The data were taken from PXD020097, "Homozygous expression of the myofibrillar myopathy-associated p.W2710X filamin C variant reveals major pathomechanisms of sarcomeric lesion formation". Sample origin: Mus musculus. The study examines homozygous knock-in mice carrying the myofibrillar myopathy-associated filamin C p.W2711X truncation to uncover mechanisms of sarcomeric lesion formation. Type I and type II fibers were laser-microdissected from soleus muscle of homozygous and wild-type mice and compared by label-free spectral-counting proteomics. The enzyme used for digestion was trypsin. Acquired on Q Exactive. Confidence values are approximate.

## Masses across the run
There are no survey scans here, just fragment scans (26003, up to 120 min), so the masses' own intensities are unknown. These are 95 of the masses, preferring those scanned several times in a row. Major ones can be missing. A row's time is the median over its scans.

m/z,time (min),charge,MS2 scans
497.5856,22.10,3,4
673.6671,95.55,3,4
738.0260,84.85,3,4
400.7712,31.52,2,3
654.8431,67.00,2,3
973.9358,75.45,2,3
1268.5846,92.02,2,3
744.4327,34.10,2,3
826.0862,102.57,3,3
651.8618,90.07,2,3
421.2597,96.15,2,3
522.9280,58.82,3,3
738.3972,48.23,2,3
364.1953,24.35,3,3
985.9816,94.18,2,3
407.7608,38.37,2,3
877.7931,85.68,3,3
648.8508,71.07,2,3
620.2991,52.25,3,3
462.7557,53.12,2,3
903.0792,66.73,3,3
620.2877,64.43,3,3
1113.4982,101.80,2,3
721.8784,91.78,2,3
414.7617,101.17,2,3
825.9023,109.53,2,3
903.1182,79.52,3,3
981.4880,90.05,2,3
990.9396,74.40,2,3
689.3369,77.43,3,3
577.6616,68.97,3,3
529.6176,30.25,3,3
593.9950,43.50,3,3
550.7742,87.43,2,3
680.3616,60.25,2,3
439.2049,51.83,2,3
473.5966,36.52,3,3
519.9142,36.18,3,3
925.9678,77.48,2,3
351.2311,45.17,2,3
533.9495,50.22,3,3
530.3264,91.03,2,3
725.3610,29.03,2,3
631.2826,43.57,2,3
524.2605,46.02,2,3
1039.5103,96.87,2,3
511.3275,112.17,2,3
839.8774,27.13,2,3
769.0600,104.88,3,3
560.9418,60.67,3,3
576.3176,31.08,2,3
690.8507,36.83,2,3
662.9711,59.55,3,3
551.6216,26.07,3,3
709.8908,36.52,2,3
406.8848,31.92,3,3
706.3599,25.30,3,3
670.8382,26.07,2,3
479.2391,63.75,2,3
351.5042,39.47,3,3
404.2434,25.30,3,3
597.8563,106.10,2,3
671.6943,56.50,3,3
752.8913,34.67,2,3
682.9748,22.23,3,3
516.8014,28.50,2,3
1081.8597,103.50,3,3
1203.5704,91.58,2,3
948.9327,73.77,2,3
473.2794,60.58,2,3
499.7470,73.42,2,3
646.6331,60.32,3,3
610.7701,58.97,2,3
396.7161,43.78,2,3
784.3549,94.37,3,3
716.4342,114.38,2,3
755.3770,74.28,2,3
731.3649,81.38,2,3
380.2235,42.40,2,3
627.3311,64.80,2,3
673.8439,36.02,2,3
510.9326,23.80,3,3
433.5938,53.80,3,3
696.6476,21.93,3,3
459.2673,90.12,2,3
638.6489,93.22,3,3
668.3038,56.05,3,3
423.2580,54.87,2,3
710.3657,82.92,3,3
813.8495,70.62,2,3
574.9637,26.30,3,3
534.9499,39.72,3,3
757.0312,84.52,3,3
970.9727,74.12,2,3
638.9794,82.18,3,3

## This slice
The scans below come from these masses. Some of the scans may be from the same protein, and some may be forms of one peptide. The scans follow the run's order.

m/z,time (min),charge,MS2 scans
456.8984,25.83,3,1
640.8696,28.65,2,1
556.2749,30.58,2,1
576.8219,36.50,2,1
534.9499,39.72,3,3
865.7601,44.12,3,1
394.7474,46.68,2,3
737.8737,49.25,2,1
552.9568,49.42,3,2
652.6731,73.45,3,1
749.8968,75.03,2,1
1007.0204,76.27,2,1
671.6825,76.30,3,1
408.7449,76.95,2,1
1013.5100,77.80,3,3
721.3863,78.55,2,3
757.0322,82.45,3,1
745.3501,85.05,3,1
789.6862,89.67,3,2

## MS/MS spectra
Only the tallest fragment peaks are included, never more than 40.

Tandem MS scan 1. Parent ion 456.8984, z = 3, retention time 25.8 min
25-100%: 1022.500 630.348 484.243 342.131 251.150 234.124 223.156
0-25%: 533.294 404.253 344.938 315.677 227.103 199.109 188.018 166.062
Putative IDs:
1) LHPEDFPEKEK - 90%
From: NADH dehydrogenase [ubiquinone] 1 subunit C2 (Ndufc2, Q9CQ54)
Interpreted peaks: b2+ = 251.150, y5+ = 630.348, a2+ = 223.156, int PED = 342.131, int PEKE = 484.243, y5++ = 315.677, int PE = 227.103, int PE-CO = 199.109, y4+ = 533.294, y3+ = 404.253

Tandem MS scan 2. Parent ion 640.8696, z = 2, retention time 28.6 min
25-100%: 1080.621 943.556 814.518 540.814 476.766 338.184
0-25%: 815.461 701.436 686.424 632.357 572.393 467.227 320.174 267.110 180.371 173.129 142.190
Putative IDs:
1) SIHELEK(+27.99)IRK - 85%
2) SIHELEKIRK(+27.99) - 5%
From: Myosin-7 (Myh7, Q91Z83)
Interpreted peaks under the best match: y7+ = 943.556, y8++ = 540.814, y6+ = 814.518, b3+ = 338.184, y8+ = 1080.621, y4+ = 572.393, int HE = 267.110, a2+ = 173.129, y5+ = 701.436, b4+ = 467.227, precursor-NH3++ = 632.357, b3-H2O+ = 320.174

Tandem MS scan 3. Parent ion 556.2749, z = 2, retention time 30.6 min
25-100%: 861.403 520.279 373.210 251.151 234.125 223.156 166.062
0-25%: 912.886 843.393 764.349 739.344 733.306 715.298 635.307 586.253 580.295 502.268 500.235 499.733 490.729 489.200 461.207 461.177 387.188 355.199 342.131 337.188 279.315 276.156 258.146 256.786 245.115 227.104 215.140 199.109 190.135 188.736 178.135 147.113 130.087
Relative to scan 1, this peptide measures about 257.14 Da lighter. The peaks in common include scan 1's b2+. Shifted by that mass: that scan's y3+ to 147.113 (y1+ here), y4+ to 276.156 (y2+ here), y5+ to 373.210 (y3+ here).
Putative IDs:
1) LHPEDFPEK - 99%
From: NADH dehydrogenase [ubiquinone] 1 subunit C2 (Ndufc2, Q9CQ54)
Interpreted peaks: y7+ = 861.403, b2+ = 251.151, y3+ = 373.210, y4+ = 520.279, a2+ = 223.156, int PED = 342.131, int PE = 227.104, int PEDF = 489.200, y5+ = 635.307, y7-H2O+ = 843.393, y1+ = 147.113, y3-H2O+ = 355.199, y1-NH3+ = 130.087, int PE-CO = 199.109, y2-H2O+ = 258.146, y2+ = 276.156, y6+ = 764.349, int PEDFPE = 715.298, y8++ = 499.733, b6+ = 739.344, y4-H2O+ = 502.268, y8-H2O++ = 490.729, int PEDFP = 586.253

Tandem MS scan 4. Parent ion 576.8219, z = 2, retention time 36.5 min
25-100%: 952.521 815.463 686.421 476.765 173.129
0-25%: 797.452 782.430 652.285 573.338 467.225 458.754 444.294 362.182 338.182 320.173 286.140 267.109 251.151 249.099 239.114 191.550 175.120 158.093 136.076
Relative to scan 2, the neutral mass is about 128.10 Da lighter. Shared peaks include scan 2's b3+ and b4+. Moved by the same mass: scan 2's y4+ to 444.294 (y3+ here), y5+ to 573.338 (y4+ here), y6+ to 686.421 (y5+ here), y7+ to 815.463 (y6+ here), y8+ to 952.521 (y7+ here).
Putative IDs:
1) SIHELEK(+27.99)IR - 90%
From: Myosin-7 (Myh7, Q91Z83)
Interpreted peaks: y6+ = 815.463, y5+ = 686.421, y7++ = 476.765, y7+ = 952.521, a2+ = 173.129, int HE = 267.109, b3+ = 338.182, b3-H2O+ = 320.173, y4+ = 573.338, y6-H2O+ = 797.452, y1+ = 175.120, int HE-H2O = 249.099, int HE-CO = 239.114, y3+ = 444.294, b4+ = 467.225, y1-NH3+ = 158.093, int IH = 251.151, int EK(+27.99) = 286.140

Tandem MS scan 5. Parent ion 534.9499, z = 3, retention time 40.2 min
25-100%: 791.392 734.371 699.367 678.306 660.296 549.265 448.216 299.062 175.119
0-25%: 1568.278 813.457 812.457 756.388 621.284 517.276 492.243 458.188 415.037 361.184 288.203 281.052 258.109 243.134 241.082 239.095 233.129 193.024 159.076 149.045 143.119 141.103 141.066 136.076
Putative IDs:
1) KLAEQELIETSE(+57.02)R - 90%
From: Myosin-7 (Myh7, Q91Z83) (or a close relative)
Interpreted peaks: y5+ = 678.306, y4+ = 549.265, b6+ = 699.367, y6+ = 791.392, y1+ = 175.119, y5-H2O+ = 660.296, y3+ = 448.216, int AEQE = 458.188, b7+ = 812.457, int EL = 243.134, y2+ = 361.184, int EQ = 258.109

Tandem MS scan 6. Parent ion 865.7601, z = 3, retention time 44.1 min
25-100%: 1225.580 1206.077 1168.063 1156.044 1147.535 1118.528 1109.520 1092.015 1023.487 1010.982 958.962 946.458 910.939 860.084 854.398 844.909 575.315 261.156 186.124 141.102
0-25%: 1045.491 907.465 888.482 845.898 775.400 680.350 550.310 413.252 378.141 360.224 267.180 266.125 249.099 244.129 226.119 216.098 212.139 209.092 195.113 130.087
Putative IDs:
1) (+57.02)-KVQHELDEAEERADIAESQVNK - 65%
2) K(+57.02)VQHELDEAEERADIAESQVNK - 25%
From: Myosin-7 (Myh7, Q91Z83) (or a close relative)
Interpreted peaks under the best match: b1+ = 186.124, y2+ = 261.156, b19++ = 1118.528, y19++ = 1092.015, y20++ = 1156.044, b17++ = 1010.982, b14++ = 854.398, precursor-NH3+++ = 860.084, y15++ = 844.909, y20-NH3++ = 1147.535, b16++ = 946.458, y18++ = 1023.487, b19-H2O++ = 1109.520, y5+ = 575.315, b20++ = 1168.063, b15++ = 910.939, y17++ = 958.962, y12++ = 680.350, y8+ = 888.482, y7+ = 775.400, b18-H2O++ = 1045.491, b7+ = 907.465, y3+ = 360.224, b4+ = 550.310, int QH = 266.125, b3+ = 413.252, y2-NH3+ = 244.129, int SQ = 216.098, b2-H2O+ = 267.180, y1-NH3+ = 130.087

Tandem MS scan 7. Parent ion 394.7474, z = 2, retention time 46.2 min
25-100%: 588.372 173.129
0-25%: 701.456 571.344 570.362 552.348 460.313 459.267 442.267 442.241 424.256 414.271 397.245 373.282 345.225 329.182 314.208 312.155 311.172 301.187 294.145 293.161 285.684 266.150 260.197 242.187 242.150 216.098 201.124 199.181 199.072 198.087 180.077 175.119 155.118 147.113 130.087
Putative IDs:
1) SLQSLLK - 99%
From: Myosin-7 (Myh7, Q91Z83)
Interpreted peaks: a2+ = 173.129, y5+ = 588.372, y5-NH3+ = 571.344, y4+ = 460.313, y5-H2O+ = 570.362, b3+ = 329.182, y2+ = 260.197, b3-H2O+ = 311.172, b2+ = 201.124, y1+ = 147.113, y1-NH3+ = 130.087, int QS = 216.098, y3+ = 373.282, int LQSL = 442.267, int QS-H2O = 198.087, b3-NH3+ = 312.155, y2-H2O+ = 242.187, int LQ = 242.150, y6+ = 701.456, y5-H2O++ = 285.684, a3+ = 301.187, int SLL = 314.208

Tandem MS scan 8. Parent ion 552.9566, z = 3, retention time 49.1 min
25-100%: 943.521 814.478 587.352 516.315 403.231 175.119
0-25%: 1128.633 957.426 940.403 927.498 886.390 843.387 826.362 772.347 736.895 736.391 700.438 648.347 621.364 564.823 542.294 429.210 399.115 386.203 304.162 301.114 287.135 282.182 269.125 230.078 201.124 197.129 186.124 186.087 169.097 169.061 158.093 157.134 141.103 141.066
Putative IDs:
1) ANDDLK(+57.02)ENIAIVER - 90%
From: Myosin-7 (Myh7, Q91Z83) (or a close relative)
Interpreted peaks: y5+ = 587.352, y4+ = 516.315, y3+ = 403.231, y8+ = 943.521, y1+ = 175.119, y7+ = 814.478, y9++ = 564.823, y6+ = 700.438, b2+ = 186.087, b8+ = 957.426, b8-NH3+ = 940.403, y2+ = 304.162, y3-NH3+ = 386.203, b2-NH3+ = 169.061, b7-NH3+ = 826.362, int LK(+57.02)EN = 542.294, y2-NH3+ = 287.135, y12++ 13C = 736.895, y9+ = 1128.633, int ND = 230.078, b7+ = 843.387, y12++ = 736.391, y10++ = 621.364, int K(+57.02)EN = 429.210, b4-NH3+ = 399.115, b3+ = 301.114, a2+ = 158.093

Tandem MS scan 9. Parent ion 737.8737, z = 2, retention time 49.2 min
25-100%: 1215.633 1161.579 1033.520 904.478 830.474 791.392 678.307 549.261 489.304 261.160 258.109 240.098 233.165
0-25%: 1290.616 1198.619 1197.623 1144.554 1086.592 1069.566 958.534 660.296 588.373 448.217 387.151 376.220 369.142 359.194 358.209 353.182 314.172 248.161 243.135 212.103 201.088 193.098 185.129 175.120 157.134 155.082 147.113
Against scan 5, the neutral mass is about 128.10 Da lighter. Shared peaks include that scan's y1+, y3+, y4+, y5+ and y6+.
Putative IDs:
1) LAEQELIETSE(+57.02)R - 75%
From: Myosin-7 (Myh7, Q91Z83) (or a close relative), if the peptide is right
Interpreted peaks: y5+ = 678.307, y6+ = 791.392, y7+ = 904.478, y8+ = 1033.520, int EQ-H2O = 240.098, y4+ = 549.261, int EQ = 258.109, y9+ = 1161.579, b2+ = 185.129, int EQE-H2O = 369.142, y9-NH3+ = 1144.554, y3+ = 448.217, y10+ = 1290.616, a2+ = 157.134, b3+ = 314.172, int AE = 201.088, y5-H2O+ = 660.296, int EQE = 387.151, int EL = 243.135, y1+ = 175.120

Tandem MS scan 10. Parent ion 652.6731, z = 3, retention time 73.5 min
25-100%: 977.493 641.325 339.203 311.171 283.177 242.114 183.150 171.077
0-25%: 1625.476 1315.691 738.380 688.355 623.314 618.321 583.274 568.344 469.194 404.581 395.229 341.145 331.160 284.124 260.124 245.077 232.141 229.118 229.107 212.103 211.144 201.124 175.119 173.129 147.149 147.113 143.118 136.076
Putative IDs:
1) TSAAPGGVPLQPQDLEFTK - 90%
From: Cytochrome b-c1 complex subunit 2, mitochondrial (Uqcrc2, Q9DB77)
Interpreted peaks: y8+ = 977.493, int PLQ = 339.203, int PGGV = 311.171, b3-H2O+ = 242.114, int PL-CO = 183.150, b8+ = 641.325, b2-H2O+ = 171.077, y11+ = 1315.691, int PGG = 212.103, int PL = 211.144, int DL-CO = 201.124, b3+ = 260.124, b8-H2O+ = 623.314, b4+ = 331.160, int PQDLE = 583.274, int PQD = 341.145, y1+ = 147.113, y3+ = 395.229, b9+ = 738.380, int DL = 229.118

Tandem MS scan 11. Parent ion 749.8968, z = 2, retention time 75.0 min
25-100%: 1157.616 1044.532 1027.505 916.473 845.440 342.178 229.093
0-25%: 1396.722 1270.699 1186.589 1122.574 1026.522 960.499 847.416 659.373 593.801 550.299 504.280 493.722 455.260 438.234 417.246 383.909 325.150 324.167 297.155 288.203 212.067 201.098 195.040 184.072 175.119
Putative IDs:
1) NNLLQAE(+57.02)LEELR - 75%
From: Myosin-7 (Myh7, Q91Z83) (or a close relative), if the peptide is right
Interpreted peaks: y9+ = 1157.616, y8+ = 1044.532, b2+ = 229.093, b3+ = 342.178, y7+ = 916.473, y8-NH3+ = 1027.505, y6+ = 845.440, b2-NH3+ = 212.067, y10+ = 1270.699, y2+ = 288.203, y5+ = 659.373, y1+ = 175.119, b3-NH3+ = 325.150, y3+ = 417.246, y8-H2O+ = 1026.522, b4+ = 455.260, b3-H2O+ = 324.167, b4-NH3+ = 438.234, a2+ = 201.098

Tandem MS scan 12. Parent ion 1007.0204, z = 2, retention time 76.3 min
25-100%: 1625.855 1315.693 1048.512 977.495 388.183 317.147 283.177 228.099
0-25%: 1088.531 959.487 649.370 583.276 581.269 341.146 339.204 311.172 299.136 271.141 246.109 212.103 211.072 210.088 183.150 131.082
Putative IDs:
1) (+57.02)-TSAAPGGVPLQPQDLEFTK - 40%
From: Cytochrome b-c1 complex subunit 2, mitochondrial (Uqcrc2, Q9DB77), if the peptide is right
Interpreted peaks: y11+ = 1315.693, y8+ = 977.495, b2-H2O+ = 228.099, y15+ = 1625.855, b4+ = 388.183, b3+ = 317.147, int PGGV = 311.172, int PGG = 212.103, y9-NH3+ = 1088.531, b3-H2O+ = 299.136, int PLQ = 339.204, y8-H2O+ = 959.487, b7-H2O+ = 581.269, int PQD = 341.146, int PQDLE = 583.276, b2+ = 246.109, a1+ = 131.082

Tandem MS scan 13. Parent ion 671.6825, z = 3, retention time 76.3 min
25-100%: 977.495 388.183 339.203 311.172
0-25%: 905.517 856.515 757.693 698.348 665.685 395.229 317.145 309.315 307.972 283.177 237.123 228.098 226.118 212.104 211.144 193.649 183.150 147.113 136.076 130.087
Putative IDs:
1) (+57.02)-TSAAPGGVPLQPQDLEFTK - 40%
From: Cytochrome b-c1 complex subunit 2, mitochondrial (Uqcrc2, Q9DB77), if the peptide is right
Interpreted peaks: y8+ = 977.495, b4+ = 388.183, int PLQ = 339.203, int PGGV = 311.172, b2-H2O+ = 228.098, int PL = 211.144, y3+ = 395.229, int PL-CO = 183.150, b8+ = 698.348, y1+ = 147.113, precursor-H2O+++ = 665.685, b3+ = 317.145, int QP = 226.118, int PGG = 212.104, y1-NH3+ = 130.087

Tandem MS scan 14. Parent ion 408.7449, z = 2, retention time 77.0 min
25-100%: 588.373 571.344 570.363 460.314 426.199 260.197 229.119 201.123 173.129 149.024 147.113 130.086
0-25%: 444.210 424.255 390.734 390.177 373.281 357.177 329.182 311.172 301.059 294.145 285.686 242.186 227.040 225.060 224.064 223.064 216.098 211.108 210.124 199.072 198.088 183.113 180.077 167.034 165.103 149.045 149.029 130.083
Relative to scan 7, this peptide measures about 27.99 Da heavier. Recurring here: scan 7's y1+, y2+, y3+, y4+ and y5+. Moved by the same mass: scan 7's b2+ to 229.119, b3+ to 357.177.
Putative IDs:
1) (+27.99)-SLQSLLK - 90%
From: Myosin-7 (Myh7, Q91Z83)
Interpreted peaks: y4+ = 460.314, y5-NH3+ = 571.344, y2+ = 260.197, y1+ = 147.113, a2+ = 201.123, y1-NH3+ = 130.086, b4-H2O+ = 426.199, y5+ = 588.373, b2+ = 229.119, y5-H2O+ = 570.363, b2-H2O+ = 211.108, y3+ = 373.281, a3+ = 329.182, int QS-H2O = 198.088, b4+ = 444.210, b3+ = 357.177, int QS = 216.098, y5-H2O++ = 285.686, y2-H2O+ = 242.186

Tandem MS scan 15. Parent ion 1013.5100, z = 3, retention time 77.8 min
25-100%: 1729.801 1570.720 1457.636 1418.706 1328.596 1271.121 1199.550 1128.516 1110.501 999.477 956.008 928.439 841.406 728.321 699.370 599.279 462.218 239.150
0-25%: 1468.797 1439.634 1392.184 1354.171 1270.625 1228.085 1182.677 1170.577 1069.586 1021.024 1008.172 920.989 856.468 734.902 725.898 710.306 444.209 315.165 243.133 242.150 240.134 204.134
Putative IDs:
1) KQLEAEKLELQSALEEAEASLEHEEGK - 99%
From: Myosin-7 (Myh7, Q91Z83)
Interpreted peaks: y11+ = 1199.550, y8+ = 928.439, y5+ = 599.279, y9+ = 999.477, y13+ = 1457.636, y12+ = 1328.596, y10+ = 1128.516, b6+ = 699.370, y6+ = 728.321, y14+ = 1570.720, y7+ = 841.406, y23++ 13C = 1271.121, b17++ = 956.008, y4+ = 462.218, b2-H2O+ = 239.150, y10-H2O+ = 1110.501, b13++ = 734.902, y3-H2O+ = 315.165, int QL = 242.150, b2-NH3+ = 240.134, y4-H2O+ = 444.209, y13-H2O+ = 1439.634, b13-H2O++ = 725.898, b10+ = 1182.677, y21++ = 1170.577, b9+ = 1069.586, y2+ = 204.134, y6-H2O+ = 710.306, b13+ = 1468.797, int LE = 243.133, y23++ = 1270.625

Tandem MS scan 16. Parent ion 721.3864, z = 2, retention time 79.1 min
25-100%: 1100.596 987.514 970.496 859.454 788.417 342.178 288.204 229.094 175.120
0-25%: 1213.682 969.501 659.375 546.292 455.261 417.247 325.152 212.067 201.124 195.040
Putative IDs:
1) NNLLQAELEELR - 99%
From: Myosin-7 (Myh7, Q91Z83) (or a close relative)
Interpreted peaks: y9+ = 1100.596, y8+ = 987.514, b3+ = 342.178, b2+ = 229.094, y7+ = 859.454, y6+ = 788.417, y8-NH3+ = 970.496, y1+ = 175.120, y2+ = 288.204, b2-NH3+ = 212.067, y5+ = 659.375, y8-H2O+ = 969.501, y4+ = 546.292, b3-NH3+ = 325.152, y10+ = 1213.682, y3+ = 417.247, b4+ = 455.261

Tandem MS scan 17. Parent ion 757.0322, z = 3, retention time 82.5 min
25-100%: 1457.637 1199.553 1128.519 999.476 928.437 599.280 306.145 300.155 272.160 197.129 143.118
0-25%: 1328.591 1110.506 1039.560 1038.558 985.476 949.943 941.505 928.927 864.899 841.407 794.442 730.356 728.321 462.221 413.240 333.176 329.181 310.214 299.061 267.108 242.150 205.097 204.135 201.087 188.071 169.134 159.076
Relative to scan 15, this peptide measures about 769.43 Da lighter. The peaks in common include scan 15's y6+, y7+, y8+, y9+, y10+, y11+, y12+ and y13+. Shifted by that mass: scan 15's b9+ to 300.155 (b2+ here), b10+ to 413.240 (b3+ here).
Putative IDs:
1) (+57.02)-LELQSALEEAEASLEHEEGK - 65%
2) LE(+57.02)LQSALEEAEASLEHEEGK - 5%
From: Myosin-7 (Myh7, Q91Z83) (or a close relative), if the peptide is right
Interpreted peaks under the best match: b2+ = 300.155, a2+ = 272.160, y10+ = 1128.519, a1+ = 143.118, y9+ = 999.476, y5+ = 599.280, y8+ = 928.437, y13+ = 1457.637, y11+ = 1199.553, y12+ = 1328.591, y6+ = 728.321, int SA = 159.076, int LQ = 242.150, y18++ = 985.476, y4+ = 462.221, b3+ = 413.240, y17++ = 928.927, b8+ = 941.505, y3+ = 333.176, y10-H2O+ = 1110.506, y7+ = 841.407, b7-H2O+ = 794.442, y16++ = 864.899, int EH = 267.108, y2+ = 204.135, int EA = 201.087, int LQS = 329.181

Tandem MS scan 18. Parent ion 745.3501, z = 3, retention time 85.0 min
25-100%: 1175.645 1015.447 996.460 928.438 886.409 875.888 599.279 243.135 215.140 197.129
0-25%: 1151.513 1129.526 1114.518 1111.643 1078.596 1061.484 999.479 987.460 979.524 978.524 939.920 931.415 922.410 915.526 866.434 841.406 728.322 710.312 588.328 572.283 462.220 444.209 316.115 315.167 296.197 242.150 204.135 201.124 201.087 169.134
Relative to scan 15, this peptide measures about 804.48 Da lighter. Recurring here: that scan's y2+, y4+, y5+, y6+, y7+, y8+ and y9+.
Putative IDs:
1) LELQSALEEAEASLEHEEGK with a sodium ion in place of a proton (+21.982 Da) (unlocalised) - 90%
From: Myosin-7 (Myh7, Q91Z83) (or a close relative)
Interpreted peaks: b2+ = 243.135, a2+ = 215.140, y16++ = 875.888, y8+ = 928.438, y5+ = 599.279, y18++ = 996.460, y9+ = 999.479, y17++ = 939.920, y7+ = 841.406, y4+ = 462.220, y2+ = 204.135, int SL = 201.124, y6+ = 728.322, y17-NH3++ = 931.415, int LQ = 242.150, y18-H2O++ = 987.460, y6-H2O+ = 710.312, int EA = 201.087, int EEG = 316.115, y4-H2O+ = 444.209, y3-H2O+ = 315.167

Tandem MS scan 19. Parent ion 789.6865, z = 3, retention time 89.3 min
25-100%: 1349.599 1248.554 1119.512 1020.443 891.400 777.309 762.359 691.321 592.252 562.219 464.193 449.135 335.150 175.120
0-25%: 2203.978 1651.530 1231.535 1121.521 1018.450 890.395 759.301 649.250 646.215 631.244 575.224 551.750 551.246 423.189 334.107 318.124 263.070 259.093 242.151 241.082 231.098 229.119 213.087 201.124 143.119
Putative IDs:
1) M(+15.99)DADLSQLQTEVEEAVQEC(+57.02)R - 99%
From: Myosin-7 (Myh7, Q91Z83)
Interpreted peaks: y4+ = 592.252, y8+ = 1020.443, y5+ = 691.321, y7+ = 891.400, y6+ = 762.359, b10+ = 1119.512, b7+ = 777.309, y2+ = 335.150, y11+ = 1349.599, y3+ = 464.193, b4+ = 449.135, b11+ = 1248.554, b5+ = 562.219, y1+ = 175.120, int DL = 229.119, b2+ = 263.070, int TE = 231.098, y2-NH3+ = 318.124, b7-H2O+ = 759.301, b6+ = 649.250, y4-NH3+ = 575.224, b9+ = 1018.450, b8+ = 890.395, b3+ = 334.107, int QL = 242.151, b6-H2O+ = 631.244, int LS = 201.124, int EE = 259.093, y9-NH3++ = 551.750, int TE-H2O = 213.087, int EE-H2O = 241.082

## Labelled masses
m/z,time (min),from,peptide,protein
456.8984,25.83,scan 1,LHPEDFPEKEK,Ndufc2
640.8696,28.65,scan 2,SIHELEK(+27.99)IRK (site uncertain),Myh7
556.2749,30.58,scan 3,LHPEDFPEK,Ndufc2
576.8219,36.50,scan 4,SIHELEK(+27.99)IR,Myh7
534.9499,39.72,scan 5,KLAEQELIETSE(+57.02)R,Myh7 (or a close relative)
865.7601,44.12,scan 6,(+57.02)-KVQHELDEAEERADIAESQVNK (site uncertain),Myh7 (or a close relative)
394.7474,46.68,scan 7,SLQSLLK,Myh7
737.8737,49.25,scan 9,LAEQELIETSE(+57.02)R (uncertain),"Myh7 (or a close relative), if the peptide is right"
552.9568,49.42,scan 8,ANDDLK(+57.02)ENIAIVER,Myh7 (or a close relative)
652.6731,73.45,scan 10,TSAAPGGVPLQPQDLEFTK,Uqcrc2
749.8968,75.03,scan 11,NNLLQAE(+57.02)LEELR (uncertain),"Myh7 (or a close relative), if the peptide is right"
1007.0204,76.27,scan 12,(+57.02)-TSAAPGGVPLQPQDLEFTK (only a guess),"Uqcrc2, if the peptide is right"
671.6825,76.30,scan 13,(+57.02)-TSAAPGGVPLQPQDLEFTK (only a guess),"Uqcrc2, if the peptide is right"
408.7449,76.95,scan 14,(+27.99)-SLQSLLK,Myh7
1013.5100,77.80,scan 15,KQLEAEKLELQSALEEAEASLEHEEGK,Myh7
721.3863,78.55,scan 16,NNLLQAELEELR,Myh7 (or a close relative)
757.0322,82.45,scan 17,(+57.02)-LELQSALEEAEASLEHEEGK (uncertain),"Myh7 (or a close relative), if the peptide is right"
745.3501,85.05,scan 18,LELQSALEEAEASLEHEEGK with a sodium ion in place of a proton (+21.982 Da); the site is not settled,Myh7 (or a close relative)
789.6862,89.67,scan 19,M(+15.99)DADLSQLQTEVEEAVQEC(+57.02)R,Myh7

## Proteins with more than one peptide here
- Scans 1 and 3: 2 peptides of NADH dehydrogenase [ubiquinone] 1 subunit C2 (Ndufc2, Q9CQ54). These scans cover residues 96-106 of its 120 residues.
- Scans 2, 4, 5, 6, 7, 8, 14, 15, 16, 18 and 19: 10 peptides of Myosin-7 (Myh7, Q91Z83). These scans cover residues 1522-1557, 1645-1651, 1663-1676, 1678-1689, 1700-1712, 1730-1749 and 1898-1919 of its 1935 residues. 5 of the peptides could also come from a close relative. Scans 9, 11 and 17 may belong here too.